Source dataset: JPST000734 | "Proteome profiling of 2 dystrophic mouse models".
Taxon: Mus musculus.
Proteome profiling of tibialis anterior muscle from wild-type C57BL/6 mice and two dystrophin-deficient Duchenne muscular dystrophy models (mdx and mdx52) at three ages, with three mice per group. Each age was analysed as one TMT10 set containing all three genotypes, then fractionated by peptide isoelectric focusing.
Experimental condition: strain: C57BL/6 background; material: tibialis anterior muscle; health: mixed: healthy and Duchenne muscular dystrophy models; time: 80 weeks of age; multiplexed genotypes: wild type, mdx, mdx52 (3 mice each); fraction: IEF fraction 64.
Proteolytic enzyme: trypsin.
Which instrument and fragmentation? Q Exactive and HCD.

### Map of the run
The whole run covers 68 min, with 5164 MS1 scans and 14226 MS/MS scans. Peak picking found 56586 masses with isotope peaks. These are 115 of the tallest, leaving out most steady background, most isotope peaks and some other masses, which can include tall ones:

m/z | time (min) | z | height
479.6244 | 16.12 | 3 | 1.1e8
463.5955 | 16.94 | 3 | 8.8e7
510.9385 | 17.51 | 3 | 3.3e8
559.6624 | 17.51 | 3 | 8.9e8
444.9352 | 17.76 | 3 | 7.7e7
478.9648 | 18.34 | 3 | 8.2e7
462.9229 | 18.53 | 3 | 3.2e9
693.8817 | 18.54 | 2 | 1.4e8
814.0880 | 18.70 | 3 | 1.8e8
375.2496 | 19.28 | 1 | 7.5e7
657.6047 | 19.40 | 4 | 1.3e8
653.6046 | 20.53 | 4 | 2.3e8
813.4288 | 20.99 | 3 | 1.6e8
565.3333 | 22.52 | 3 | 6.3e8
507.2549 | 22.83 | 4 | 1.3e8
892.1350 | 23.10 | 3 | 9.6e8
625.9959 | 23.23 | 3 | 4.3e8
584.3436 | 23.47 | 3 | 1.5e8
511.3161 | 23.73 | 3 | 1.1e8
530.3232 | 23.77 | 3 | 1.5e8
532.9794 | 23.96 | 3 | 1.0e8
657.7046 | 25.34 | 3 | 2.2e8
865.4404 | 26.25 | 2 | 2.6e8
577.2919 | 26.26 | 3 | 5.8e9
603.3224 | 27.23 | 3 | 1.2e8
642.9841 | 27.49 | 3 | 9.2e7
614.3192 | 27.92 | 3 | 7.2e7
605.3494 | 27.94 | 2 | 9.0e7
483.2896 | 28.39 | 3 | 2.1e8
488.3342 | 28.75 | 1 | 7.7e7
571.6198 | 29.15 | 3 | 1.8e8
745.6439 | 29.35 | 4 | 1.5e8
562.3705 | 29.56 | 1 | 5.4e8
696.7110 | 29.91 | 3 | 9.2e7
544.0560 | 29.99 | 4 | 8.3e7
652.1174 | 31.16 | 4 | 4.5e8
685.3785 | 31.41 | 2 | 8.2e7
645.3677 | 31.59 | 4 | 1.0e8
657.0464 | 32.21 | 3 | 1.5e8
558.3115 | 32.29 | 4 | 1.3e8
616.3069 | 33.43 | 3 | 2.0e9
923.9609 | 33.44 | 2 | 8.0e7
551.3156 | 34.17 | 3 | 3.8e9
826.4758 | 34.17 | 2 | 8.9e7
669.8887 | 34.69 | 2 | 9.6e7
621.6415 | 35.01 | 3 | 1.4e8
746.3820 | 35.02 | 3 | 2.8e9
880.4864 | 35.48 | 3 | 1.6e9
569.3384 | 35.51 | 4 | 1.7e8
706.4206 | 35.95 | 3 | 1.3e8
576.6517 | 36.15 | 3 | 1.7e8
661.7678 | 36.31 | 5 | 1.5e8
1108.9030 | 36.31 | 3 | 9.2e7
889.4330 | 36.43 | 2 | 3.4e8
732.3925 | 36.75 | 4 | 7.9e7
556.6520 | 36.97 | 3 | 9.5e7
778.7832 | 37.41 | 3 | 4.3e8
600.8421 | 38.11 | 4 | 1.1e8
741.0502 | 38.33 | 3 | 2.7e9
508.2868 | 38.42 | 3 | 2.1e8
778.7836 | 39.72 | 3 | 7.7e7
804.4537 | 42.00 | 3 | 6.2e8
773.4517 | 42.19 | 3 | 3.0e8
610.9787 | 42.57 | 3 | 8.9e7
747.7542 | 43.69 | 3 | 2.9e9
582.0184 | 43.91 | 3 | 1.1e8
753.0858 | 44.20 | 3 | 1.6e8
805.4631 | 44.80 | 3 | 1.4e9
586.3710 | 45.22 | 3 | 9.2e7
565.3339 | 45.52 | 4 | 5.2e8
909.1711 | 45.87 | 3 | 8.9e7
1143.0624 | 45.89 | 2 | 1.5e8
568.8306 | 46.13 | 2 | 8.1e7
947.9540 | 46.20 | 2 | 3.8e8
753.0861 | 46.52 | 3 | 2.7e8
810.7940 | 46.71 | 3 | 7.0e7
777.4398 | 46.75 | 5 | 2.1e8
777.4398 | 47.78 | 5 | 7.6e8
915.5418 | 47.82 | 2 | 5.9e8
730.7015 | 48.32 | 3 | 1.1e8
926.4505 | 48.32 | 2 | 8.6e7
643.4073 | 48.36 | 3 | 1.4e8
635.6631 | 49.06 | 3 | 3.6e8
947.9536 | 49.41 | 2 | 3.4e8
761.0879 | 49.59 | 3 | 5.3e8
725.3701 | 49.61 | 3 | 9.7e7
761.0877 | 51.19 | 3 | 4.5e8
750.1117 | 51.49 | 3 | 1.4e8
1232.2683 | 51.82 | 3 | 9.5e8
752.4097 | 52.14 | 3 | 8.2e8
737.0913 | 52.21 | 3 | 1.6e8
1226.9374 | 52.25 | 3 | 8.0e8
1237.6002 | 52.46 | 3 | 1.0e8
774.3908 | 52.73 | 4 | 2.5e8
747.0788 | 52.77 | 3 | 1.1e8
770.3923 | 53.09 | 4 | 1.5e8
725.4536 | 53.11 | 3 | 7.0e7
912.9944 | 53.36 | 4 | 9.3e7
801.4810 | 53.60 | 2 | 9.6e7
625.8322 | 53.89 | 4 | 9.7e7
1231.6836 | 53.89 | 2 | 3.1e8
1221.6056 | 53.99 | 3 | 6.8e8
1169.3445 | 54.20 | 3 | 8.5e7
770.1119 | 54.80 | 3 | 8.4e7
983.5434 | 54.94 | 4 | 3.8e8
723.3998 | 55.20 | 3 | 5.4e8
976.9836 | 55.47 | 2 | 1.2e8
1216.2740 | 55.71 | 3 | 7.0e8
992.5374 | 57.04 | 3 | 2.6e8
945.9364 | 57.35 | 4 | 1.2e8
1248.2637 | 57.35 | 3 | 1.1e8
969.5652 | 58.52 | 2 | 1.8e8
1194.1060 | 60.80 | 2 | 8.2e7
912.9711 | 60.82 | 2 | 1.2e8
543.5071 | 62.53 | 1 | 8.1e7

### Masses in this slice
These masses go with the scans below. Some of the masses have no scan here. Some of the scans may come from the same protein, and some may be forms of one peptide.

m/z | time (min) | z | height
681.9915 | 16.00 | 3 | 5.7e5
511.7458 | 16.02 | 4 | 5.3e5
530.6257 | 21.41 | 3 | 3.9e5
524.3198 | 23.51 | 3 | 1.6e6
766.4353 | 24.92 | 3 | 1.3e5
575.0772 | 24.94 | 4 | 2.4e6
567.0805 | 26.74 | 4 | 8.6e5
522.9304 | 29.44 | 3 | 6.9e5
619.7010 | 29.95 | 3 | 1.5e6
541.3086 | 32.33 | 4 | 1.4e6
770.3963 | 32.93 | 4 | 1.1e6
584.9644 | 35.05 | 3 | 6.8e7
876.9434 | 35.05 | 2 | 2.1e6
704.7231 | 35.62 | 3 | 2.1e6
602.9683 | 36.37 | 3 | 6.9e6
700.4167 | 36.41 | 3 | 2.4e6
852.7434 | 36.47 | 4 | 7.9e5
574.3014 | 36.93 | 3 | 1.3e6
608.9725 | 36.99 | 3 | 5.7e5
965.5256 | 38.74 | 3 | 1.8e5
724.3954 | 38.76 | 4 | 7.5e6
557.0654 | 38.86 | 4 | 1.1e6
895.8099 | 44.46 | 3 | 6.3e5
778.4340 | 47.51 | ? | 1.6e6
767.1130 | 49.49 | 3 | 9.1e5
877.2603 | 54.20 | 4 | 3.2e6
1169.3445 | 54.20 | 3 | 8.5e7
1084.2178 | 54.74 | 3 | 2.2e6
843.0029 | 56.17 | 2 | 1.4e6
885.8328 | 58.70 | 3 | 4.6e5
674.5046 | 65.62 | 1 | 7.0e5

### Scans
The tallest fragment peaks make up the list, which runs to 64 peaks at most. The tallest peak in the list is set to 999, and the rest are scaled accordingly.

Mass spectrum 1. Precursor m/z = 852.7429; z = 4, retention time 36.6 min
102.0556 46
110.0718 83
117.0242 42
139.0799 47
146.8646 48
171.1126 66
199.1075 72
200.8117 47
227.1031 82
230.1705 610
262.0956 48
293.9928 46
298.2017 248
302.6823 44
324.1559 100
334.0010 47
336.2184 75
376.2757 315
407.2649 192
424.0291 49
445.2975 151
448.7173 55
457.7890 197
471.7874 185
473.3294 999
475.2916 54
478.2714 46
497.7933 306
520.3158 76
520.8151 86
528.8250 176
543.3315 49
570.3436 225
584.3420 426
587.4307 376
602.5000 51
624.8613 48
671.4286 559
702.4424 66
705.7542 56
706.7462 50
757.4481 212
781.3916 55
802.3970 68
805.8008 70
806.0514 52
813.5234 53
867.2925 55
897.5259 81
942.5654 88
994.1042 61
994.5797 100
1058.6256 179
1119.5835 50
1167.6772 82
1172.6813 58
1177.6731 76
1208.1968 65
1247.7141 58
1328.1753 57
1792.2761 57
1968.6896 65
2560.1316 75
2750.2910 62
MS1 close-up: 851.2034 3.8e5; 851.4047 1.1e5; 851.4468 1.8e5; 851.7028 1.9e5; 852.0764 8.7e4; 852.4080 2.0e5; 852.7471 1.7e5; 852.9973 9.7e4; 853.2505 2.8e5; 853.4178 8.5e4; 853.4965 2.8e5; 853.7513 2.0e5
ID: [+229.1629]-K[+229.1629]PEEPQPPPK[+229.1629]AVEVEAPPEPTPK[+229.1629] (90%)
From: Titin (Ttn, A2ASS6)
What each peak is: 102.0556 immonium E; 171.1126 int. AV; 199.1075 int. PT; 227.1031 int. PE; 230.1705 whole tag; 324.1559 int. PPE; 336.2184 y4++; 376.2757 y1; 407.2649 b3++; 471.7874 b4++; 473.3294 y2; 497.7933 y7++; 520.3158 b5++; 520.8151 b5++ isotope; 584.3420 b6++; 587.4307 b1; 671.4286 y4; 705.7542 b13+++; 813.5234 b3; 897.5259 y6; 942.5654 b4; 994.5797 y7; 1167.6772 b6; 1247.7141 b7-NH3

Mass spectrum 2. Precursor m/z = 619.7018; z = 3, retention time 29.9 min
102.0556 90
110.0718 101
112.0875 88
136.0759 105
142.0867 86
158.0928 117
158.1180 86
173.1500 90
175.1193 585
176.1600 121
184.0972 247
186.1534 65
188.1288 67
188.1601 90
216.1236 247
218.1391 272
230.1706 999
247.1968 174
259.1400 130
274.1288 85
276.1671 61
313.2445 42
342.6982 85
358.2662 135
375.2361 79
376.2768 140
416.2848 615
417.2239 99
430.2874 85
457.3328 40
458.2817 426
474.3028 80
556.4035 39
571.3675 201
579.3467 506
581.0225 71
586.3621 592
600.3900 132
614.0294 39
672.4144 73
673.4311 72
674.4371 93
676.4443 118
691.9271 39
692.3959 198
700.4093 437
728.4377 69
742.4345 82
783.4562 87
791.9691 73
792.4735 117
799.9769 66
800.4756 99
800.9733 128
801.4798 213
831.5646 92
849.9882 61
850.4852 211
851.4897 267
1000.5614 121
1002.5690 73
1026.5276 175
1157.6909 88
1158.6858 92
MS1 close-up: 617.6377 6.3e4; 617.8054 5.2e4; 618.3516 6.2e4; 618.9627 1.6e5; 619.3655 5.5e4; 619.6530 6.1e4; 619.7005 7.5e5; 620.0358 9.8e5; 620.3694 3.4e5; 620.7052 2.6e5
ID: [+229.1629]-K[+100.0160]LEPNDK[+229.1629]VVTR (90%)
From: Titin (Ttn, A2ASS6)
What each peak is: 102.0556 immonium E; 112.0875 immonium R-NH3; 158.0928 y1-NH3; 175.1193 y1; 230.1706 whole tag; 259.1400 y2-NH3; 276.1671 y2; 375.2361 y3; 416.2848 y5++; 430.2874 a1; 458.2817 b1; 474.3028 y4; 556.4035 int. K[+229.1629]VV; 571.3675 b2; 579.3467 y8++; 614.0294 p-NH3+++; 672.4144 a3; 692.3959 b7++; 700.4093 b3; 783.4562 int. PNDK[+229.1629]V; 831.5646 y5; 1026.5276 b6; 1157.6909 y8; 1158.6858 y8 isotope

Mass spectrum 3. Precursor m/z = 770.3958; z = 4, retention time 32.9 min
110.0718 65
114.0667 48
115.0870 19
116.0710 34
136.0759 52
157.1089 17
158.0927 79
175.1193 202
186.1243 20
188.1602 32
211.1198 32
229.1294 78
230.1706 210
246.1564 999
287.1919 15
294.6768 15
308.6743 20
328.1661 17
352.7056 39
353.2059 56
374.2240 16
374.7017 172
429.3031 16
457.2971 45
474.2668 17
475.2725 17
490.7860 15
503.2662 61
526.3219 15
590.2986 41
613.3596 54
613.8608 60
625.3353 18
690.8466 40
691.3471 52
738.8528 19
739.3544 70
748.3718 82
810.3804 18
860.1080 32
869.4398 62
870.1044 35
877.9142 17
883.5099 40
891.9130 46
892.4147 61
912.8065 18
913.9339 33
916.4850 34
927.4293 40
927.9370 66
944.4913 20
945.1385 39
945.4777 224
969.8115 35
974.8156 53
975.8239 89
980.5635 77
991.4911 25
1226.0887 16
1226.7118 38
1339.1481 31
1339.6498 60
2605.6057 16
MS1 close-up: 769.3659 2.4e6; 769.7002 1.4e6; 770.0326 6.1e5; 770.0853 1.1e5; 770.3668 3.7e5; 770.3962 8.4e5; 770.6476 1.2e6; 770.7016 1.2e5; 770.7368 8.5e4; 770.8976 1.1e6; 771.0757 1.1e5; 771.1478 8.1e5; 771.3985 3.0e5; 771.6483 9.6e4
ID: [+229.1629]-GSESTGPVTC[+57.0215]RDE[+14.0157]YAPPK[+229.1629]AELDAR (85%) / anything else (15%)
From: Titin (Ttn, A2ASS6)
What each peak is: 136.0759 immonium Y; 157.1089 y1-H2O; 158.0927 y1-NH3; 175.1193 y1; 229.1294 y2-NH3; 230.1706 whole tag; 246.1564 y2; 287.1919 b1; 374.2240 b2; 429.3031 int. K[+229.1629]A; 474.2668 y4; 475.2725 a3; 503.2662 b3; 590.2986 b4; 613.3596 y9++; 613.8608 y9++ isotope; 625.3353 y14+++; 691.3471 b5; 738.8528 b12++; 748.3718 b6; 810.3804 b13++; 883.5099 int. PK[+229.1629]AELD; 891.9130 b14++; 892.4147 b14++ isotope; 927.4293 b15++; 927.9370 b15++ isotope; 944.4913 b8; 945.1385 b22+++

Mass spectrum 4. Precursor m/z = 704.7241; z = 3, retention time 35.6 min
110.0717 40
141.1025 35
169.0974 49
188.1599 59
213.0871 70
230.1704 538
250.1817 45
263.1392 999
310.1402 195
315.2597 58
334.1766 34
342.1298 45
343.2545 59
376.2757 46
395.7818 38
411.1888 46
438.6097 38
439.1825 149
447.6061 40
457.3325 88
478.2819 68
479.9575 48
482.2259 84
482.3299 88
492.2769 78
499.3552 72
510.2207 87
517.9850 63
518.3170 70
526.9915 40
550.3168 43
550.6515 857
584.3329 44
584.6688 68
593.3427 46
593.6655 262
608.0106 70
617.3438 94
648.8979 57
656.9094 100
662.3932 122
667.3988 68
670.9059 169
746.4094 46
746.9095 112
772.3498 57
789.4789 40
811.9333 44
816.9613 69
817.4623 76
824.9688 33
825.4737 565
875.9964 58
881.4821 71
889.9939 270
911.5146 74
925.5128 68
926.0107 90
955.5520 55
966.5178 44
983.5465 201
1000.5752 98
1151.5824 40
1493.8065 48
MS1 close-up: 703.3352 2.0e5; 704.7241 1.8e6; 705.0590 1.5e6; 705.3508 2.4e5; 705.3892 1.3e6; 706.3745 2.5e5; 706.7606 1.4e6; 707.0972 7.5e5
ID: [+229.1629]-LRPGSGGEK[+229.1629]PPDEAPF (85%) / anything else (15%)
From: Titin (Ttn, A2ASS6)
What each peak is: 141.1025 int. AP-CO; 169.0974 int. AP; 213.0871 int. PD; 230.1704 whole tag; 250.1817 b2++; 263.1392 y2; 310.1402 int. PPD; 315.2597 a1; 334.1766 y3; 342.1298 int. PDE; 343.2545 b1; 439.1825 int. PPDE; 482.3299 b2-NH3; 492.2769 b8++; 499.3552 b2; 510.2207 int. PPDEA; 662.3932 b9-NH3++; 667.3988 int. K[+229.1629]PPD; 670.9059 b9++; 772.3498 y7; 816.9613 b12-NH3++; 817.4623 b12-NH3++ isotope; 825.4737 b12++; 881.4821 b13-NH3++; 889.9939 b13++; 925.5128 b14++; 926.0107 b14++ isotope; 955.5520 a8; 966.5178 b8-NH3; 983.5465 b8

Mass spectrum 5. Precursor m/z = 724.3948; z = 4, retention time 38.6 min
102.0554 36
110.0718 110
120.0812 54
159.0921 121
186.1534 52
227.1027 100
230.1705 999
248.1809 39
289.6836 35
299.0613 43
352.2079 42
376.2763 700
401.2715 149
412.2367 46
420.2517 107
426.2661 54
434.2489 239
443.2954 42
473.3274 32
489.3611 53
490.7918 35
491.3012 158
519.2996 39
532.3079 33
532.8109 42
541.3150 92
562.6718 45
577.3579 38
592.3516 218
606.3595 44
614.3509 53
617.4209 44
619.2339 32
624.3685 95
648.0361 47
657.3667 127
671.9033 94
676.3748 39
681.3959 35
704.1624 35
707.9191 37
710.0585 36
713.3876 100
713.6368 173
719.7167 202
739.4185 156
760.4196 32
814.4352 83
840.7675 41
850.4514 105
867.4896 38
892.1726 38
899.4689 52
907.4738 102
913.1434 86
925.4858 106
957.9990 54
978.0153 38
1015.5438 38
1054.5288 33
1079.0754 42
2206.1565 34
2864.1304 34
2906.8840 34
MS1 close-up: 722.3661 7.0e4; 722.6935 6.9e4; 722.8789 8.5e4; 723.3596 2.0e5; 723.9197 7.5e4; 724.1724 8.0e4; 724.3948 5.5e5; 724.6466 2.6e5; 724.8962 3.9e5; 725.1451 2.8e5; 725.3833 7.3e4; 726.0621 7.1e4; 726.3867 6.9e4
ID: [+229.1629]-GRPTPEITWSK[+229.1629]EEGEFTDK[+229.1629] (99%)
From: Titin (Ttn, A2ASS6)
What each peak is: 102.0554 immonium E; 120.0812 immonium F; 159.0921 immonium W; 227.1027 int. PE; 230.1705 whole tag; 376.2763 y1; 426.2661 b2-NH3; 434.2489 b6++; 443.2954 b2; 490.7918 b7++; 491.3012 y2; 532.3079 b8-H2O++; 532.8109 b8-H2O++ isotope; 541.3150 b8++; 592.3516 y3; 614.3509 b12+++; 624.3685 b4-NH3; 657.3667 b13+++; 676.3748 b14+++; 719.7167 y14+++; 739.4185 y4; 760.4196 int. WSK[+229.1629]E; 814.4352 y10++; 867.4896 b6; 907.4738 y11++; 925.4858 y6; 957.9990 y12++; 1054.5288 y7

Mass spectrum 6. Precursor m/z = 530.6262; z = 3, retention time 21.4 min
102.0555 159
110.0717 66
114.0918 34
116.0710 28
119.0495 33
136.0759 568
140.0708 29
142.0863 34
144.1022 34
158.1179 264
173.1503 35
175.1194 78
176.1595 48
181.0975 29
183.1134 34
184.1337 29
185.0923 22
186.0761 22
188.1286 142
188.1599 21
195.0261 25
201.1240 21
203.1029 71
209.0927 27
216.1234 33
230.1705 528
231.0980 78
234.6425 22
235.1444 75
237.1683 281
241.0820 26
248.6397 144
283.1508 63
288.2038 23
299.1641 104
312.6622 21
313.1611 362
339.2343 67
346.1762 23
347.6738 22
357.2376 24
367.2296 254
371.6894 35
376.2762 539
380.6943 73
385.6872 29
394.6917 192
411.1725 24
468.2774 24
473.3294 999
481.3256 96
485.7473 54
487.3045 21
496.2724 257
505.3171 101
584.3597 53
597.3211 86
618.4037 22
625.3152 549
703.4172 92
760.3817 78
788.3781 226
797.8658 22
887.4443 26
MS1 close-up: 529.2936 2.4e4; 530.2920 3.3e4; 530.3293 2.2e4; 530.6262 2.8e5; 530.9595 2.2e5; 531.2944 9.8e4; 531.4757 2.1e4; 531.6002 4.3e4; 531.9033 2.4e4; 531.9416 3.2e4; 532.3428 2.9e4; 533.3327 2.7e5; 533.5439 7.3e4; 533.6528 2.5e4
ID: [+229.1629]-HEEYVTEPK[+229.1629] (99%)
From: Titin (Ttn, A2ASS6)
What each peak is: 102.0555 immonium E; 110.0717 immonium H; 136.0759 immonium Y; 183.1134 int. VT-H2O; 201.1240 int. VT; 203.1029 int. TE-CO; 230.1705 whole tag; 231.0980 int. TE; 237.1683 y2++; 248.6397 b2++; 313.1611 b3++; 339.2343 a1; 367.2296 b1; 376.2762 y1; 385.6872 b4-H2O++; 394.6917 b4++; 468.2774 a2; 473.3294 y2; 485.7473 b6-H2O++; 496.2724 b2; 584.3597 y3-H2O; 597.3211 a3; 625.3152 b3; 703.4172 y4; 760.3817 a4; 788.3781 b4; 887.4443 b5

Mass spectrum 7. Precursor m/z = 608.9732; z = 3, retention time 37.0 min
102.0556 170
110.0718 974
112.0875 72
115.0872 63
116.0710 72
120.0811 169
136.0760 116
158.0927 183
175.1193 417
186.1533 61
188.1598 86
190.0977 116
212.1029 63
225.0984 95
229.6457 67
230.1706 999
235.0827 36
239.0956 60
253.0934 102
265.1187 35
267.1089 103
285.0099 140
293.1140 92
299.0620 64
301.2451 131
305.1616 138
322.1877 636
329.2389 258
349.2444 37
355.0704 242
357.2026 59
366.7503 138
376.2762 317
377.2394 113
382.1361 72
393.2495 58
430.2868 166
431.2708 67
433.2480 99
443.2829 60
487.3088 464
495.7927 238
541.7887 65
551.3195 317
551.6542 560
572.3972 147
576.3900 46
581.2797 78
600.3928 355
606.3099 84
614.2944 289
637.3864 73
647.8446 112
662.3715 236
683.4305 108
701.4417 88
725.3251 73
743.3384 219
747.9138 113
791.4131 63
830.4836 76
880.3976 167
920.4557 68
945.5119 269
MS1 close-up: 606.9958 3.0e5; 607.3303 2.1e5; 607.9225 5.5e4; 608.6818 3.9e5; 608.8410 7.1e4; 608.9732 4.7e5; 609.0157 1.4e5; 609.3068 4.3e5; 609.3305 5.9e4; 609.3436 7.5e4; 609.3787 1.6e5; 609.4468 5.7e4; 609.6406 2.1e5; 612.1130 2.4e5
ID: [+229.1629]-VTGLTEDHEYEFR (99%)
From: Titin (Ttn, A2ASS6)
What each peak is: 102.0556 immonium E; 110.0718 immonium H; 112.0875 immonium R-NH3; 120.0811 immonium F; 136.0760 immonium Y; 158.0927 y1-NH3; 175.1193 y1; 225.0984 int. DH-CO; 230.1706 whole tag; 253.0934 int. DH; 265.1187 int. EY-CO; 267.1089 int. HE; 293.1140 int. EY; 301.2451 a1; 305.1616 y2-NH3; 322.1877 y2; 329.2389 b1; 382.1361 int. EDH; 430.2868 b2; 487.3088 b3; 541.7887 b8++; 572.3972 a4; 600.3928 b4; 606.3099 b9++; 614.2944 y4; 683.4305 b5-H2O; 701.4417 b5; 725.3251 y5-H2O; 743.3384 y5; 830.4836 b6; 880.3976 y6; 945.5119 b7

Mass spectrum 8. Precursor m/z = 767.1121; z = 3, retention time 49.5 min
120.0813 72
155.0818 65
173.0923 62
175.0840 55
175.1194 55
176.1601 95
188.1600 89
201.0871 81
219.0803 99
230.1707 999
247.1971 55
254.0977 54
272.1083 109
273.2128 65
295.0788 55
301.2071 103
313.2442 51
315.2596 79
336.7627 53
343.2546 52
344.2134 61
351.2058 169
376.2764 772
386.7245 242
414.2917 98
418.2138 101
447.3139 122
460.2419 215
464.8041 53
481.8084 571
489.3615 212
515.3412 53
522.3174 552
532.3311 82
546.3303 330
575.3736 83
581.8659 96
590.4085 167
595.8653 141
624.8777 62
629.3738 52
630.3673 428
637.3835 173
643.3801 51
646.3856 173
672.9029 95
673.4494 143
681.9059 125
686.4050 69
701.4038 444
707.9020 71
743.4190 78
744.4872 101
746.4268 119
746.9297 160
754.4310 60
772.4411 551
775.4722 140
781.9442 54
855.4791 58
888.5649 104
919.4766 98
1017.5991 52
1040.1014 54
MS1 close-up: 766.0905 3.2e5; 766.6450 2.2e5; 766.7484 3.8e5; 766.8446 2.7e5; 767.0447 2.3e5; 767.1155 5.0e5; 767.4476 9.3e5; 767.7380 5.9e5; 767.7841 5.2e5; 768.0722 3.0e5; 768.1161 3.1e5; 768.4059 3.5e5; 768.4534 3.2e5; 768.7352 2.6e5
ID: [+229.1629]-IK[+229.1629]FDEVTAEAM[+15.9949]TLK[+229.1629] (99%)
From: Titin (Ttn, A2ASS6)
What each peak is: 120.0813 immonium F; 230.1707 whole tag; 315.2596 a1; 343.2546 b1; 376.2764 y1; 481.8084 b4++; 489.3615 y2; 546.3303 b5++; 590.4085 y3; 595.8653 b6++; 637.3835 b7-H2O++; 646.3856 b7++; 672.9029 b8-H2O++; 673.4494 y4-CH4SO; 681.9059 b8++; 744.4872 y5-CH4SO; 746.4268 b9++; 746.9297 b9++ isotope; 781.9442 b10++

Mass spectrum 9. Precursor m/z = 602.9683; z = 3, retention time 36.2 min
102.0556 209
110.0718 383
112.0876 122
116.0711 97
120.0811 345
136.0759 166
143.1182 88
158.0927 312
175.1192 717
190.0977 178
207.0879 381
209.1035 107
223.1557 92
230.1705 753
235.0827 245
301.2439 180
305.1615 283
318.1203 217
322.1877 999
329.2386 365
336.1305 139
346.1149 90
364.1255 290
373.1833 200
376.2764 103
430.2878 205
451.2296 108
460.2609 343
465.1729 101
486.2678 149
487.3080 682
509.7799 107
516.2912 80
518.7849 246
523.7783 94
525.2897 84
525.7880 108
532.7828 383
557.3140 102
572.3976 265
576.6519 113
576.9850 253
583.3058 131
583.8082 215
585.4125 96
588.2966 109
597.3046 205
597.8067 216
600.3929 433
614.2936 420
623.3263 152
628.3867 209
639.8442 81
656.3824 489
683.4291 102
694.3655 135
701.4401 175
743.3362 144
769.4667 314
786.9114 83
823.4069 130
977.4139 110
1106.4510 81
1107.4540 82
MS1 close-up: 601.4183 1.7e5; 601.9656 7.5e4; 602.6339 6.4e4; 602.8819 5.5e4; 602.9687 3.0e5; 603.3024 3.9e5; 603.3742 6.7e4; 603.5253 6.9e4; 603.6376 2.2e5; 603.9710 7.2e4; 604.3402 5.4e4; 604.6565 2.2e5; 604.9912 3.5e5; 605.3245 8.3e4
Compared with scan 7, the neutral mass is about 18.01 Da lighter. The peaks in common include that scan's b2, b3, b4, b5, y1, y2, y4 and y5. Moved by the same mass, divided by the ion's charge: that scan's b8++ to 532.7828, b9++ to 597.3046.
ID: [+229.1629]-VTGLTED[-18.0106]HEYEFR (85%) / anything else (15%)
From: Titin (Ttn, A2ASS6)
What each peak is: 102.0556 immonium E; 110.0718 immonium H; 112.0876 immonium R-NH3; 120.0811 immonium F; 136.0759 immonium Y; 158.0927 y1-NH3; 175.1192 y1; 207.0879 int. D[-18.0106]H-CO; 230.1705 whole tag; 235.0827 int. D[-18.0106]H; 301.2439 a1; 305.1615 y2-NH3; 322.1877 y2; 329.2386 b1; 346.1149 int. ED[-18.0106]H-H2O; 364.1255 int. ED[-18.0106]H; 430.2878 b2; 451.2296 y3; 465.1729 int. TED[-18.0106]H; 487.3080 b3; 523.7783 b8-H2O++; 532.7828 b8++; 572.3976 a4; 588.2966 b9-H2O++; 597.3046 b9++; 597.8067 b9++ isotope; 600.3929 b4; 614.2936 y4; 683.4291 b5-H2O; 701.4401 b5; 743.3362 y5; 977.4139 y7; 1106.4510 y8; 1107.4540 y8 isotope

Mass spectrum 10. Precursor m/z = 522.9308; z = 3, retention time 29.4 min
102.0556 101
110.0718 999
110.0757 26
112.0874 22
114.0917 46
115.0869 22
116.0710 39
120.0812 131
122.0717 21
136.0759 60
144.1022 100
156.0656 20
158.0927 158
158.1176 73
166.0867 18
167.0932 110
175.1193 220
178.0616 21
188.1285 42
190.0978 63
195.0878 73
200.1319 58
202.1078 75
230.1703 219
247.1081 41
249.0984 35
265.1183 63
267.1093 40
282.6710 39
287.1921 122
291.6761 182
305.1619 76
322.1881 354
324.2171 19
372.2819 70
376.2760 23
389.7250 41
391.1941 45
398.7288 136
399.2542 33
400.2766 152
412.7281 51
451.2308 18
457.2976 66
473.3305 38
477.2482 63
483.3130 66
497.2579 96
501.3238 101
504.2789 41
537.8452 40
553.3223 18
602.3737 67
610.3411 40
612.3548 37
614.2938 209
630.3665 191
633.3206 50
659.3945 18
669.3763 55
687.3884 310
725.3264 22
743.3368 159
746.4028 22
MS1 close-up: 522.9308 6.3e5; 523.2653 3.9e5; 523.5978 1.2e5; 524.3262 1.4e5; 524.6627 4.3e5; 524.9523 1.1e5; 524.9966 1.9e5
ID: [+229.1629]-GLTEGHEYEFR (99%)
From: Titin (Ttn, A2ASS6)
What each peak is: 102.0556 immonium E; 110.0718 immonium H; 112.0874 immonium R-NH3; 120.0812 immonium F; 136.0759 immonium Y; 158.0927 y1-NH3; 167.0932 int. GH-CO; 175.1193 y1; 195.0878 int. GH; 230.1703 whole tag; 249.0984 int. HE-H2O; 267.1093 int. HE; 287.1921 b1; 305.1619 y2-NH3; 322.1881 y2; 372.2819 a2; 400.2766 b2; 412.7281 b6++; 451.2308 y3; 473.3305 a3; 477.2482 b7++; 483.3130 b3-H2O; 501.3238 b3; 602.3737 a4; 612.3548 b4-H2O; 614.2938 y4; 630.3665 b4; 659.3945 a5; 669.3763 b5-H2O; 687.3884 b5; 725.3264 y5-H2O; 743.3368 y5

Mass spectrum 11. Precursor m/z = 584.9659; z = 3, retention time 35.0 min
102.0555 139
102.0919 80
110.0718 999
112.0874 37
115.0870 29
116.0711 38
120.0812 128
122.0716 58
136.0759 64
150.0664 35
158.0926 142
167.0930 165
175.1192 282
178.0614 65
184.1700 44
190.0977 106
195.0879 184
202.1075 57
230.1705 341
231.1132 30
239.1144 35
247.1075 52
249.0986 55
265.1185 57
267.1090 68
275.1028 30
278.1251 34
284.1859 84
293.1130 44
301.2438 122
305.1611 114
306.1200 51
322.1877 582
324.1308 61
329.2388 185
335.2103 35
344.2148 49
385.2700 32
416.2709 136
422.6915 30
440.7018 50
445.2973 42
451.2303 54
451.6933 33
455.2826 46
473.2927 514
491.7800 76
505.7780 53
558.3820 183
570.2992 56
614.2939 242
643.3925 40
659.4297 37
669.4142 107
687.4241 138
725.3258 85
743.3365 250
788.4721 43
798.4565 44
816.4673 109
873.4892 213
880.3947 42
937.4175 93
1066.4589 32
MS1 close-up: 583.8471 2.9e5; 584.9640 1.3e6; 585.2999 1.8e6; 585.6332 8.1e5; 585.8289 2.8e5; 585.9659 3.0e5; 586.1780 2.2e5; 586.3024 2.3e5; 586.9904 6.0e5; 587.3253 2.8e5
Compared with scan 10, this peptide measures about 186.11 Da heavier. The peaks in common include scan 10's y1, y2, y3, y4 and y5. Moved by the same mass, divided by the ion's charge: scan 10's b1 to 473.2927 (b3 here), b3 to 687.4241 (b5 here), b4 to 816.4673 (b6 here), b5 to 873.4892 (b7 here), b6++ to 505.7780 (b8++ here).
ID: [+229.1629]-VSGLTEGHEYEFR (99%)
From: Titin (Ttn, A2ASS6)
What each peak is: 102.0555 immonium E; 110.0718 immonium H; 112.0874 immonium R-NH3; 120.0812 immonium F; 136.0759 immonium Y; 158.0926 y1-NH3; 167.0930 int. GH-CO; 175.1192 y1; 195.0879 int. GH; 230.1705 whole tag; 239.1144 int. HE-CO; 249.0986 int. HE-H2O; 265.1185 int. EY-CO; 267.1090 int. HE; 275.1028 int. EY-H2O; 293.1130 int. EY; 301.2438 a1; 305.1611 y2-NH3; 306.1200 int. EGH-H2O; 322.1877 y2; 324.1308 int. EGH; 329.2388 b1; 416.2709 b2; 440.7018 y6++; 445.2973 a3; 451.2303 y3; 455.2826 b3-H2O; 473.2927 b3; 505.7780 b8++; 570.2992 b9++; 614.2939 y4; 659.4297 a5; 669.4142 b5-H2O; 687.4241 b5; 725.3258 y5-H2O; 743.3365 y5; 788.4721 a6; 798.4565 b6-H2O; 816.4673 b6; 873.4892 b7; 880.3947 y6; 937.4175 y7; 1066.4589 y8

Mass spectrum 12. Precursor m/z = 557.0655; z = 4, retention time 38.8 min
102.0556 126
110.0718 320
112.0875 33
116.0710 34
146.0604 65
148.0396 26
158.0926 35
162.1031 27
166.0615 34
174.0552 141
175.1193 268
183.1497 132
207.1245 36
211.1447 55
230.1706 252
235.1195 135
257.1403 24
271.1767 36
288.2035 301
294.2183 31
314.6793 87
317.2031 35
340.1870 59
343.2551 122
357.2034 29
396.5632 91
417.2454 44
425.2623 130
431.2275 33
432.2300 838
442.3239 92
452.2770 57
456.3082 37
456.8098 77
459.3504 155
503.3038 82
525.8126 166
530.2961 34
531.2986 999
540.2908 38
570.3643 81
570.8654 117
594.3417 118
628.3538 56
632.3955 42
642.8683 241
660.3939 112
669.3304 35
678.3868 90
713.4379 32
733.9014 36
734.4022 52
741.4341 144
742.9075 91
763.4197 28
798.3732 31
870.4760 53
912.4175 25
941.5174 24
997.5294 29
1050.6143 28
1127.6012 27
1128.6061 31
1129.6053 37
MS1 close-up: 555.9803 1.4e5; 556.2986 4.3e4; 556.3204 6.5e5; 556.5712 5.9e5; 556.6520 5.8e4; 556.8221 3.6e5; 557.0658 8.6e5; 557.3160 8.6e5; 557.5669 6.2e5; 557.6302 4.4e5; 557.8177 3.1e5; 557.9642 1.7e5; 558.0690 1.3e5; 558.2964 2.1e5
ID: [+229.1629]-SDVPIQ[+0.9840]APHFK[+229.1629]EELR (99%)
From: Titin (Ttn, A2ASS6)
What each peak is: 102.0556 immonium E; 110.0718 immonium H; 112.0875 immonium R-NH3; 158.0926 y1-NH3; 175.1193 y1; 183.1497 int. PI-CO; 207.1245 int. PH-CO; 211.1447 int. PI; 230.1706 whole tag; 235.1195 int. PH; 271.1767 y2-NH3; 288.2035 y2; 317.2031 b1; 340.1870 int. PIQ[+0.9840]; 396.5632 y7+++; 417.2454 y3; 432.2300 b2; 452.2770 y5++; 503.3038 a3; 525.8126 y6++; 531.2986 b3; 594.3417 y7++; 628.3538 b4; 642.8683 y8++; 678.3868 y9++; 713.4379 a5; 733.9014 y10-H2O++; 734.4022 y10-H2O++ isotope; 741.4341 b5; 742.9075 y10++; 763.4197 int. FK[+229.1629]EE; 870.4760 b6; 941.5174 b7; 997.5294 int. PHFK[+229.1629]EE; 1050.6143 y6

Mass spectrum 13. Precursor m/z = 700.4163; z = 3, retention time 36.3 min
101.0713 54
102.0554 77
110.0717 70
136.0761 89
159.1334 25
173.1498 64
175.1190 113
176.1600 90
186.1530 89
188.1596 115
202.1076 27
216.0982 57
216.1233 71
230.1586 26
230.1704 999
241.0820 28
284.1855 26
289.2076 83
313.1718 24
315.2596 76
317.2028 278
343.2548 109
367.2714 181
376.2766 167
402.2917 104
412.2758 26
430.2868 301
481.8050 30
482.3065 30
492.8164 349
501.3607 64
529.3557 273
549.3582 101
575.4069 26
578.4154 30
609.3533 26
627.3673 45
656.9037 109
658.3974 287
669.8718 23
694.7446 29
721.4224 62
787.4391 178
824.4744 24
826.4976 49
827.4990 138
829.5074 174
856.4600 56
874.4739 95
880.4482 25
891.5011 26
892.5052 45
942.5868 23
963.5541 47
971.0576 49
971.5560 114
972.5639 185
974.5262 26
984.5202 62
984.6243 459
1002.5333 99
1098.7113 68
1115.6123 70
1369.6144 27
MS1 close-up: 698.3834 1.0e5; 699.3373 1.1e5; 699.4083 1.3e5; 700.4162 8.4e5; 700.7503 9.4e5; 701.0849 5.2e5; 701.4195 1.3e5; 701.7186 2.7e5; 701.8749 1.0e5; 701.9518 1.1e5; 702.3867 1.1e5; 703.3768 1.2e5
ID: [+229.1629]-SLVEESQLPD[-18.0106]GK[+229.1629]K[+229.1629] (85%) / anything else (15%)
From: Titin (Ttn, A2ASS6)
What each peak is: 101.0713 immonium Q; 102.0554 immonium E; 216.0982 int. SQ; 230.1704 whole tag; 289.2076 a1; 317.2028 b1; 367.2714 y2++; 376.2766 y1; 402.2917 a2; 412.2758 b2-H2O; 430.2868 b2; 492.8164 y5++; 501.3607 a3; 529.3557 b3; 549.3582 y6++; 609.3533 int. PD[-18.0106]GK[+229.1629]; 656.9037 y8++; 658.3974 b4; 694.7446 p-NH3+++; 721.4224 y9++; 787.4391 b5; 856.4600 b6-H2O; 874.4739 b6; 984.5202 b7-H2O; 984.6243 y5; 1002.5333 b7; 1115.6123 b8

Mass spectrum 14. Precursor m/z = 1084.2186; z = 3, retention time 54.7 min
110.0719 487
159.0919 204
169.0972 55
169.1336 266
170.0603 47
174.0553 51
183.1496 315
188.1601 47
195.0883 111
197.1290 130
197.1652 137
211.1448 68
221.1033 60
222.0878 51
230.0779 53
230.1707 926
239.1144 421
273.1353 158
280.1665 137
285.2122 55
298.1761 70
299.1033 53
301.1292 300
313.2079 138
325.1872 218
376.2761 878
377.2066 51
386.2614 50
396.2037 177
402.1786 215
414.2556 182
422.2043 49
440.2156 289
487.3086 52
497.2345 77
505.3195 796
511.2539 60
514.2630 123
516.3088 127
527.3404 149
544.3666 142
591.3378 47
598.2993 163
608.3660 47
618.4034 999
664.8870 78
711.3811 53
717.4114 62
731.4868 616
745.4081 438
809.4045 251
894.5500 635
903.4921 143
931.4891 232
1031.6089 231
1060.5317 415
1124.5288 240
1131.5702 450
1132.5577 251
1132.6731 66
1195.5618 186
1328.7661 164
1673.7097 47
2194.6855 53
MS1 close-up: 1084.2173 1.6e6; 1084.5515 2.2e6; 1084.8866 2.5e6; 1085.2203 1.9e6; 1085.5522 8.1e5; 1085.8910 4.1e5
ID: [+229.1629]-M[+15.9949]TLW[+31.9898]WEAPLNDGC[+57.0215]APVTHYIIEK[+229.1629] (90%)
From: Titin (Ttn, A2ASS6)
What each peak is: 110.0719 immonium H; 159.0919 immonium W; 169.0972 int. AP; 169.1336 int. PV-CO; 183.1496 int. PL-CO; 197.1290 int. PV; 211.1448 int. PL; 221.1033 int. TH-H2O; 230.0779 int. ND; 230.1707 whole tag; 239.1144 int. TH; 273.1353 int. HY-CO; 280.1665 int. PVT-H2O; 298.1761 int. PVT; 301.1292 int. HY; 325.1872 int. PLN; 376.2761 y1; 377.2066 b1; 402.1786 int. THY; 414.2556 b2-CH4SO; 440.2156 int. PLND; 487.3086 y2-H2O; 497.2345 int. PLNDG; 505.3195 y2; 516.3088 y6++; 527.3404 b3-CH4SO; 591.3378 b3; 598.2993 int. PVTHY; 618.4034 y3; 664.8870 y9++; 711.3811 int. PVTHYI; 731.4868 y4; 745.4081 b4-CH4SO; 809.4045 b4; 894.5500 y5; 931.4891 b5-CH4SO; 1031.6089 y6; 1060.5317 b6-CH4SO; 1124.5288 b6; 1131.5702 b7-CH4SO; 1195.5618 b7; 1328.7661 y9

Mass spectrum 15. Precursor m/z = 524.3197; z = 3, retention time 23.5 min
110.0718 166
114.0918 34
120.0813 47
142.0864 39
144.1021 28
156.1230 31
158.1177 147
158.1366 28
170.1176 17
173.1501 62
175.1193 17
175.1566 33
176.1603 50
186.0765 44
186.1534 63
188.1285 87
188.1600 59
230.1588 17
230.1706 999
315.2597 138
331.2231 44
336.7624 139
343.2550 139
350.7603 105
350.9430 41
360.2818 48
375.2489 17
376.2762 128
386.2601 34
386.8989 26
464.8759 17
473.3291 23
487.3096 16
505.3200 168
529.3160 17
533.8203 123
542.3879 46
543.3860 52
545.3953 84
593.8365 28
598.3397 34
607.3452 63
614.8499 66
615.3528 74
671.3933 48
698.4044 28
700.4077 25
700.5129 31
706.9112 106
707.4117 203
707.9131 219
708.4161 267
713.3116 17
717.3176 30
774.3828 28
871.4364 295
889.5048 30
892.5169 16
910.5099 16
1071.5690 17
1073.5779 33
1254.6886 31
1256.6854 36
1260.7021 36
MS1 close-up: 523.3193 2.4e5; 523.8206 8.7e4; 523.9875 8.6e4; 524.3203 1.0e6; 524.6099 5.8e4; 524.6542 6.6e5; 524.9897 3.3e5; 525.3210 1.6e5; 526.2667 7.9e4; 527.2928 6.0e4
ID: [+229.1629]-IK[+229.1629]PGD[-18.0106]DEK[+229.1629] (45%) / [+229.1629]-IK[+229.1629]PGDD[-18.0106]EK[+229.1629] (40%)
From: Titin (Ttn, A2ASS6)
What each peak is (best match): 230.1706 whole tag; 315.2597 a1; 343.2550 b1; 350.7603 b2++; 376.2762 y1; 487.3096 y2-H2O; 505.3200 y2; 533.8203 b6++; 598.3397 b7++; 614.8499 y7++; 615.3528 y7++ isotope; 700.5129 b2; 774.3828 y5; 871.4364 y6

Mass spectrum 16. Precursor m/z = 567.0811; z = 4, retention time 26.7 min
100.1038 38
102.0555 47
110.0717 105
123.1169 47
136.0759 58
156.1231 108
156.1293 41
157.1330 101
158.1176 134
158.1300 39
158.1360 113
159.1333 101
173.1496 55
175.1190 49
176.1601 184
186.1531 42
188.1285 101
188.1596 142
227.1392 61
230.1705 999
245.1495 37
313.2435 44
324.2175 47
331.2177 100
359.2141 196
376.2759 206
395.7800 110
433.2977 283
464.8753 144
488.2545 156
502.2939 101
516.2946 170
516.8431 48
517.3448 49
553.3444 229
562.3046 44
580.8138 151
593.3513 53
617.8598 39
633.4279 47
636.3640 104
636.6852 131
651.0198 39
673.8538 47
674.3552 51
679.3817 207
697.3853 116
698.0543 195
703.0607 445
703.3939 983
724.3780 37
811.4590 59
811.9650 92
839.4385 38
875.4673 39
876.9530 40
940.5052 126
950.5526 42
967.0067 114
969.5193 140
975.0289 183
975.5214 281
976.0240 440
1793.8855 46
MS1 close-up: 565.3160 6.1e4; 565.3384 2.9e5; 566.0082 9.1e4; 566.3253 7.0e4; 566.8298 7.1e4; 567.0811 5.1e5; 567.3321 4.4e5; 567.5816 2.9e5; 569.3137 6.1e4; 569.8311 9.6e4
ID: [+229.1629]-EEGK[+229.1629]EEWEK[+229.1629]GK[+229.1629] (99%)
From: Titin (Ttn, A2ASS6)
What each peak is: 102.0555 immonium E; 230.1705 whole tag; 331.2177 a1; 359.2141 b1; 376.2759 y1; 395.7800 y3++; 433.2977 y2; 488.2545 b2; 516.2946 b5++; 553.3444 y5++; 580.8138 b6++; 593.3513 y9+++; 617.8598 y6++; 636.3640 y10+++; 673.8538 b7++; 674.3552 b7++ isotope

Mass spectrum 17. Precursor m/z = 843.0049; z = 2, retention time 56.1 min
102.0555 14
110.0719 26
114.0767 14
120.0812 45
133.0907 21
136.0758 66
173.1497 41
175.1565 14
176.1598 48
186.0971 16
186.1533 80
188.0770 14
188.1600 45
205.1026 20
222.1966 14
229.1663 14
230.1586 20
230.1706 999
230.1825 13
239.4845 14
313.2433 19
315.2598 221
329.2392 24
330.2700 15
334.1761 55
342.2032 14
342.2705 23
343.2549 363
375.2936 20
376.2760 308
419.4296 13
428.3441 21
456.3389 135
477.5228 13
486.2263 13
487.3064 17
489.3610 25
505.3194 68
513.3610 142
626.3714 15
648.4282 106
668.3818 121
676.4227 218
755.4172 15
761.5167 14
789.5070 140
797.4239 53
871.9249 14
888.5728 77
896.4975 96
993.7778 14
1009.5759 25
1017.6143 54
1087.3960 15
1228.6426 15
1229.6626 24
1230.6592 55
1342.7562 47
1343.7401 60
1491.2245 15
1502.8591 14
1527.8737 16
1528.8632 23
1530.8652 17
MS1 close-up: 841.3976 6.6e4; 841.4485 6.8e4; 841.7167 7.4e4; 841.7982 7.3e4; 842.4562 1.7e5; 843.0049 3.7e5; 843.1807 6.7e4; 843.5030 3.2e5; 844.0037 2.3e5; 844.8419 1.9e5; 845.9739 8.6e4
ID: [+229.1629]-ILGYIVEYQ[+0.9840]K[+229.1629] (99%)
From: Titin (Ttn, A2ASS6)
What each peak is: 102.0555 immonium E; 136.0758 immonium Y; 230.1706 whole tag; 315.2598 a1; 334.1761 int. LGY; 342.2032 int. IVE; 343.2549 b1; 376.2760 y1; 428.3441 a2; 456.3389 b2; 487.3064 y2-H2O; 505.3194 y2; 513.3610 b3; 648.4282 a4; 668.3818 y3; 676.4227 b4; 761.5167 a5; 789.5070 b5; 797.4239 y4; 888.5728 b6; 896.4975 y5; 1009.5759 y6; 1017.6143 b7; 1229.6626 y8; 1342.7562 y9

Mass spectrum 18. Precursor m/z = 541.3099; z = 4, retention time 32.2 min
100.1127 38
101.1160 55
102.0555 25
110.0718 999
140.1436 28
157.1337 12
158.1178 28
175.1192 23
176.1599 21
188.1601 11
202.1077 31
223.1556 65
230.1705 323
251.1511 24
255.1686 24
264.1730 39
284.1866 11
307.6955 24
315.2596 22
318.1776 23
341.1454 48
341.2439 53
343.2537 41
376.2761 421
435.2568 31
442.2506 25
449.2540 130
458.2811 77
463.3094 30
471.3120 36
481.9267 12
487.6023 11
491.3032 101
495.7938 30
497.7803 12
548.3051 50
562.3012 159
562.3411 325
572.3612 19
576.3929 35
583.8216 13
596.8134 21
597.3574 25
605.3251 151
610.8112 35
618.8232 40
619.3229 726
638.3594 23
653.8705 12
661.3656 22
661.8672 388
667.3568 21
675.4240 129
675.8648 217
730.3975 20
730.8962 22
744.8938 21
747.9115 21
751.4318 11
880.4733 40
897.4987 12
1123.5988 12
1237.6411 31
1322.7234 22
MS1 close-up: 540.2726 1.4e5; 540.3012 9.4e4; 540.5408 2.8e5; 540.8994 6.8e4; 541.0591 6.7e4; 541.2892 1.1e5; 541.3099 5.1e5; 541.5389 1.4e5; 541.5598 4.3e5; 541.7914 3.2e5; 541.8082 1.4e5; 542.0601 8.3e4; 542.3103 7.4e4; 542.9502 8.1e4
ID: [+229.1629]-IDRPGEPENLHIADK[+229.1629] (90%)
From: Titin (Ttn, A2ASS6)
What each peak is: 102.0555 immonium E; 110.0718 immonium H; 223.1556 int. LH-CO; 230.1705 whole tag; 251.1511 int. LH; 307.6955 b3++; 315.2596 a1; 341.1454 int. PEN; 343.2537 b1; 376.2761 y1; 449.2540 b6++; 458.2811 b2; 491.3032 y2; 497.7803 b7++; 562.3012 b8++; 562.3411 y3; 597.3574 b3-NH3; 610.8112 b9-NH3++; 619.3229 b9++; 667.3568 b10-NH3++; 675.4240 y4; 675.8648 b10++; 751.4318 b5-NH3; 880.4733 b6-NH3; 897.4987 b6; 1123.5988 b8; 1237.6411 b9

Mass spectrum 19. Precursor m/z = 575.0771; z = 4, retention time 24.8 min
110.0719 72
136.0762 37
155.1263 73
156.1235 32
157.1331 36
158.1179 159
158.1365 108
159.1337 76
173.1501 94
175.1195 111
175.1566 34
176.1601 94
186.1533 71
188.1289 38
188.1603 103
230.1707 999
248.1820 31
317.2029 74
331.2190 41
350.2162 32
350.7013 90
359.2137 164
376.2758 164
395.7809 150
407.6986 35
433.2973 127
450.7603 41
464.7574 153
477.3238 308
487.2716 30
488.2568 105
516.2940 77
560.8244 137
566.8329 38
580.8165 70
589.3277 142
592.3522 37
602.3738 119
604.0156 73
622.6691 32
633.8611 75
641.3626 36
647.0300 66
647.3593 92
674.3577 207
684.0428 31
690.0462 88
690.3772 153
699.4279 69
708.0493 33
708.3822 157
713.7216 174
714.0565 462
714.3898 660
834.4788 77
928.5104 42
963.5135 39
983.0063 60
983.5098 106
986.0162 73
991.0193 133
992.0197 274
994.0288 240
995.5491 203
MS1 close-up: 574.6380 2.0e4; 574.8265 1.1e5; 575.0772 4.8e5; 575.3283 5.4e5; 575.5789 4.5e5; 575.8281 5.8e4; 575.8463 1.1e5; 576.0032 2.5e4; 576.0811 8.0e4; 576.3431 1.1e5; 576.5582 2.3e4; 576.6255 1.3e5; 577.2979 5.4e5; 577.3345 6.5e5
Relative to scan 16, the neutral mass is about 31.98 Da heavier. Shared peaks include scan 16's b1, b2, b5++, b6++, y1, y2 and y3++. Shifted by that mass, divided by the ion's charge: that scan's y6++ to 633.8611, y9+++ to 604.0156, y10+++ to 647.0300.
ID: [+229.1629]-EEGK[+229.1629]EEW[+31.9898]EK[+229.1629]GK[+229.1629] (85%) / anything else (15%)
From: Titin (Ttn, A2ASS6)
What each peak is: 230.1707 whole tag; 331.2190 a1; 359.2137 b1; 376.2758 y1; 395.7809 y3++; 433.2973 y2; 488.2568 b2; 516.2940 b5++; 560.8244 y5-NH3++; 580.8165 b6++; 604.0156 y9+++; 633.8611 y6++; 647.0300 y10+++; 647.3593 y10+++ isotope

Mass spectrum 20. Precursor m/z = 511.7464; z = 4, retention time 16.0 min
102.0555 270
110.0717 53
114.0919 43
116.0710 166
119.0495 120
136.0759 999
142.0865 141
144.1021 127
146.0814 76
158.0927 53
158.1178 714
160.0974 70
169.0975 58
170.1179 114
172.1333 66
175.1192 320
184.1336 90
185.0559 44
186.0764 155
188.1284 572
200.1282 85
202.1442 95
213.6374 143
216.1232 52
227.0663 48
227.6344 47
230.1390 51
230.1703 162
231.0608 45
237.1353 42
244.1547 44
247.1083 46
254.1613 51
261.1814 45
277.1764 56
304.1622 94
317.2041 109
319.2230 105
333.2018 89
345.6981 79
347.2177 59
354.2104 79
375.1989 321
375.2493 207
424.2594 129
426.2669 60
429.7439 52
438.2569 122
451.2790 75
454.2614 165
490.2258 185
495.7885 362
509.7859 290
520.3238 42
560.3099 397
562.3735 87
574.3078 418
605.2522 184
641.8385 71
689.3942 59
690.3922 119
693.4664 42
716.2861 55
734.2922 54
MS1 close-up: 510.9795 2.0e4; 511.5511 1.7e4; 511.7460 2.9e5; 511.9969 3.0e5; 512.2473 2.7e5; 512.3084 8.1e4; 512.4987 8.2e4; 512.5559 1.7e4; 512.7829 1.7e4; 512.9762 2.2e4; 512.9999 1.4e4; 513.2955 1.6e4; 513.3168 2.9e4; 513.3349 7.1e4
ID: [+229.1629]-SHPRPAE[+14.0157]EYEDDAER (85%) / anything else (15%)
From: Titin (Ttn, A2ASS6)
What each peak is: 102.0555 immonium E; 110.0717 immonium H; 136.0759 immonium Y; 158.0927 y1-NH3; 169.0975 int. PA; 175.1192 y1; 227.6344 b2++; 230.1703 whole tag; 231.0608 int. DD; 254.1613 int. PR; 304.1622 y2; 317.2041 b1; 345.6981 b4-NH3++; 354.2104 b4++; 375.1989 y3; 426.2669 a2; 429.7439 b6-NH3++; 438.2569 b6++; 454.2614 b2; 490.2258 y4; 509.7859 b7++; 574.3078 b8++; 605.2522 y5; 690.3922 b4-NH3; 716.2861 y6-H2O; 734.2922 y6

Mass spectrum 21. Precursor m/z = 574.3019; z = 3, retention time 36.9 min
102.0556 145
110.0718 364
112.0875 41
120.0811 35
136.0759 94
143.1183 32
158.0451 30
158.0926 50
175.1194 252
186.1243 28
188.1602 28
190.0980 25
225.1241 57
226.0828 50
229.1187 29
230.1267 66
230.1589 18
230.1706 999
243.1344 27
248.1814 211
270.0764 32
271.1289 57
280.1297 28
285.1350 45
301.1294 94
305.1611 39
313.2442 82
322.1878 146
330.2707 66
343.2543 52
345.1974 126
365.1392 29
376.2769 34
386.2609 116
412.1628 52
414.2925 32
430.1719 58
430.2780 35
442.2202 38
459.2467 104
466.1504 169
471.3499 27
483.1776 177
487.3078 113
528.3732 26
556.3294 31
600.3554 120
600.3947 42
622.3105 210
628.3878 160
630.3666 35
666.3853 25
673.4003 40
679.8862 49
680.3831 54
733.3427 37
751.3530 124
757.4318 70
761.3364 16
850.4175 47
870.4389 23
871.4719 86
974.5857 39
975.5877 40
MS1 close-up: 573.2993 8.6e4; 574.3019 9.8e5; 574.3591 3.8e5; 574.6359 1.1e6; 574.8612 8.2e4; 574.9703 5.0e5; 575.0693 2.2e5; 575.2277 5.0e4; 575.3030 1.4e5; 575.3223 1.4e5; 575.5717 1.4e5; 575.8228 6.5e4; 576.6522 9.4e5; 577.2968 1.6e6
ID: [+229.1629]-GLK[+100.0160]ENVEYHFR (90%)
From: Titin (Ttn, A2ASS6)
What each peak is: 102.0556 immonium E; 110.0718 immonium H; 112.0875 immonium R-NH3; 120.0811 immonium F; 136.0759 immonium Y; 158.0926 y1-NH3; 175.1194 y1; 230.1267 y3++; 230.1706 whole tag; 305.1611 y2-NH3; 322.1878 y2; 412.1628 int. EYH-H2O; 430.1719 int. EYH; 442.2202 y3-NH3; 459.2467 y3; 600.3947 a3; 622.3105 y4; 628.3878 b3; 733.3427 y5-H2O; 751.3530 y5; 757.4318 b4; 850.4175 y6; 871.4719 b5

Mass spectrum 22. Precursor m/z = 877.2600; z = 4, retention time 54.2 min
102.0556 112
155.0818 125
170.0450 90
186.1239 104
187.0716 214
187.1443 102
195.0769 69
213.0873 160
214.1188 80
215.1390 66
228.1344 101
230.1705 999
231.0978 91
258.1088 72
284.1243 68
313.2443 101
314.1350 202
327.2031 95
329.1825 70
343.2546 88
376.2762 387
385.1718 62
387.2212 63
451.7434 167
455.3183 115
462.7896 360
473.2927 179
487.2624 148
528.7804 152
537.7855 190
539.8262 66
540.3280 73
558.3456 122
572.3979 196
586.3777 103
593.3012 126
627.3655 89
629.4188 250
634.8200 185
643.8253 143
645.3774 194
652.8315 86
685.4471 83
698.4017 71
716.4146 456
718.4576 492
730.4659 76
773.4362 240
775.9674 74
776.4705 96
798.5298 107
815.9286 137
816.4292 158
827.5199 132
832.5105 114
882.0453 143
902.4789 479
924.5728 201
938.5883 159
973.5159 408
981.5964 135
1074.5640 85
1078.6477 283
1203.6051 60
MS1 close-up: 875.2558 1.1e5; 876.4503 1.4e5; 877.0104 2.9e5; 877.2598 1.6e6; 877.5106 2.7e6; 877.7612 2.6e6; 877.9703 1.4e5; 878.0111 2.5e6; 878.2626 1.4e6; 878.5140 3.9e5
ID: [+229.1629]-LTNSAGEATETLNVIVLDK[+229.1629]PGPPTGPVK[+229.1629] (99%)
From: Titin (Ttn, A2ASS6)
What each peak is: 102.0556 immonium E; 155.0818 int. PG; 186.1239 int. NV-CO; 187.0716 int. GE; 187.1443 int. TL-CO; 213.0873 int. TE-H2O; 214.1188 int. NV; 215.1390 int. TL; 228.1344 int. LN; 230.1705 whole tag; 231.0978 int. TE; 258.1088 int. AGE; 327.2031 int. LNV; 329.1825 int. TLN; 343.2546 b1; 376.2762 y1; 455.3183 int. K[+229.1629]P; 462.7896 y7++; 473.2927 int. DK[+229.1629]; 539.8262 y9++; 540.3280 y9++ isotope; 558.3456 b3; 572.3979 y3; 586.3777 int. LDK[+229.1629]; 627.3655 b4-H2O; 629.4188 y4; 645.3774 b4; 685.4471 int. VLDK[+229.1629]; 698.4017 b5-H2O; 716.4146 b5; 718.4576 y10++; 730.4659 y5; 773.4362 b6; 775.9674 y11++; 776.4705 y11++ isotope; 827.5199 y6; 832.5105 y12++; 882.0453 y13++; 902.4789 b7; 924.5728 y7; 938.5883 y14++; 973.5159 b8; 981.5964 y8; 1074.5640 b9; 1078.6477 y9; 1203.6051 b10

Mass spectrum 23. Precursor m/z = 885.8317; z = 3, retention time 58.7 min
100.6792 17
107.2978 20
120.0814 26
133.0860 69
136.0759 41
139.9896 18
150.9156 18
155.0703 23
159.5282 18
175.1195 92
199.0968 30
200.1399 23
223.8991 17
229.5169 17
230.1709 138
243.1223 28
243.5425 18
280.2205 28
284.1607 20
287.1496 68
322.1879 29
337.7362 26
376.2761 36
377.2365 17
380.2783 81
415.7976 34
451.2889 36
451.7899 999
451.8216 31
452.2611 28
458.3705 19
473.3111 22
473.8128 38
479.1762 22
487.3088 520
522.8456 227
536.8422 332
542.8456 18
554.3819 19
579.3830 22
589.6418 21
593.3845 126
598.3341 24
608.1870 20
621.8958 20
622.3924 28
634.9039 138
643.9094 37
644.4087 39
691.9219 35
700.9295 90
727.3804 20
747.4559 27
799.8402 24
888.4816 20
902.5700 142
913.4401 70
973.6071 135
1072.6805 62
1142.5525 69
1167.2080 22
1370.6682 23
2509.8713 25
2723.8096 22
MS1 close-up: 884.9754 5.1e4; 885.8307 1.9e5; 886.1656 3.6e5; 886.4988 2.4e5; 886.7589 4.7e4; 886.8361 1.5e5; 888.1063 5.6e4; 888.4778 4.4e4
ID: [+229.1629]-K[+229.1629]SLDAVITNLTQGEEYLFR (99%)
From: Titin (Ttn, A2ASS6)
What each peak is: 120.0814 immonium F; 136.0759 immonium Y; 175.1195 y1; 230.1709 whole tag; 322.1879 y2; 337.7362 b2++; 451.7899 b4++; 479.1762 int. GEEY; 487.3088 b5++; 536.8422 b6++; 593.3845 b7++; 598.3341 y4; 634.9039 b8-H2O++; 643.9094 b8++; 644.4087 b8++ isotope; 691.9219 b9-H2O++; 700.9295 b9++; 727.3804 y5; 902.5700 b4; 913.4401 y7; 973.6071 b5; 1072.6805 b6; 1142.5525 y9

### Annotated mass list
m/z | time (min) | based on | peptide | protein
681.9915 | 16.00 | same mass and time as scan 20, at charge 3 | [+229.1629]-SHPRPAE[+14.0157]EYEDDAER | Ttn
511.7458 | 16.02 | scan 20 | [+229.1629]-SHPRPAE[+14.0157]EYEDDAER | Ttn
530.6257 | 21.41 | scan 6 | [+229.1629]-HEEYVTEPK[+229.1629] | Ttn
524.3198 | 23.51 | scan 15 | [+229.1629]-IK[+229.1629]PGD[-18.0106]DEK[+229.1629] (site uncertain) | Ttn
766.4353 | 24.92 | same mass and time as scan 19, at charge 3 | [+229.1629]-EEGK[+229.1629]EEW[+31.9898]EK[+229.1629]GK[+229.1629] | Ttn
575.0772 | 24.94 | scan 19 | [+229.1629]-EEGK[+229.1629]EEW[+31.9898]EK[+229.1629]GK[+229.1629] | Ttn
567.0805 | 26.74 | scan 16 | [+229.1629]-EEGK[+229.1629]EEWEK[+229.1629]GK[+229.1629] | Ttn
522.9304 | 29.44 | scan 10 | [+229.1629]-GLTEGHEYEFR | Ttn
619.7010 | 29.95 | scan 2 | [+229.1629]-K[+100.0160]LEPNDK[+229.1629]VVTR | Ttn
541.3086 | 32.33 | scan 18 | [+229.1629]-IDRPGEPENLHIADK[+229.1629] | Ttn
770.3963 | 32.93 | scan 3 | [+229.1629]-GSESTGPVTC[+57.0215]RDE[+14.0157]YAPPK[+229.1629]AELDAR | Ttn
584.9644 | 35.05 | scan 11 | [+229.1629]-VSGLTEGHEYEFR | Ttn
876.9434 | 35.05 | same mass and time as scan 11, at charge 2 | [+229.1629]-VSGLTEGHEYEFR | Ttn
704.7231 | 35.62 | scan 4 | [+229.1629]-LRPGSGGEK[+229.1629]PPDEAPF | Ttn
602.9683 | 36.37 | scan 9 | [+229.1629]-VTGLTED[-18.0106]HEYEFR | Ttn
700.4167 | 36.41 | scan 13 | [+229.1629]-SLVEESQLPD[-18.0106]GK[+229.1629]K[+229.1629] | Ttn
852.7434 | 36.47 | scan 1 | [+229.1629]-K[+229.1629]PEEPQPPPK[+229.1629]AVEVEAPPEPTPK[+229.1629] | Ttn
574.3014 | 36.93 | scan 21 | [+229.1629]-GLK[+100.0160]ENVEYHFR | Ttn
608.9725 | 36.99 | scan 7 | [+229.1629]-VTGLTEDHEYEFR | Ttn
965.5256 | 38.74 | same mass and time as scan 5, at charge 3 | [+229.1629]-GRPTPEITWSK[+229.1629]EEGEFTDK[+229.1629] | Ttn
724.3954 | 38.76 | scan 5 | [+229.1629]-GRPTPEITWSK[+229.1629]EEGEFTDK[+229.1629] | Ttn
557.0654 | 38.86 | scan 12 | [+229.1629]-SDVPIQ[+0.9840]APHFK[+229.1629]EELR | Ttn
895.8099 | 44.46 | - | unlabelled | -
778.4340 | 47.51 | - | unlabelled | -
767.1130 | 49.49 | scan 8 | [+229.1629]-IK[+229.1629]FDEVTAEAM[+15.9949]TLK[+229.1629] | Ttn
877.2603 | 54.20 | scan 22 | [+229.1629]-LTNSAGEATETLNVIVLDK[+229.1629]PGPPTGPVK[+229.1629] | Ttn
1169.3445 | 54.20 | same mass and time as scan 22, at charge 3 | [+229.1629]-LTNSAGEATETLNVIVLDK[+229.1629]PGPPTGPVK[+229.1629] | Ttn
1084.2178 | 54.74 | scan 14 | [+229.1629]-M[+15.9949]TLW[+31.9898]WEAPLNDGC[+57.0215]APVTHYIIEK[+229.1629] | Ttn
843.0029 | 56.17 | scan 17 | [+229.1629]-ILGYIVEYQ[+0.9840]K[+229.1629] | Ttn
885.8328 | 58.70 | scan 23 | [+229.1629]-K[+229.1629]SLDAVITNLTQGEEYLFR | Ttn
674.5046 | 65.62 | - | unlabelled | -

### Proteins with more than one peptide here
- Scans 1, 2, 3, 4, 5, 6, 7, 8, 9, 10, 11, 12, 13, 14, 15, 16, 17, 18, 19, 20, 21, 22 and 23: 21 peptides of Titin (Ttn, A2ASS6). These scans cover residues 1805-1817, 10656-10664, 12765-12787, 12880-12895, 14023-14033, 18250-18260, 18933-18942, 19887-19901, 21872-21885, 23505-23517, 24011-24038, 24973-24991, 25669-25681, 25839-25857, 29858-29880, 30817-30840, 32080-32090, 32710-32724, 33518-33525 and 34081-34095 of its 35213 residues.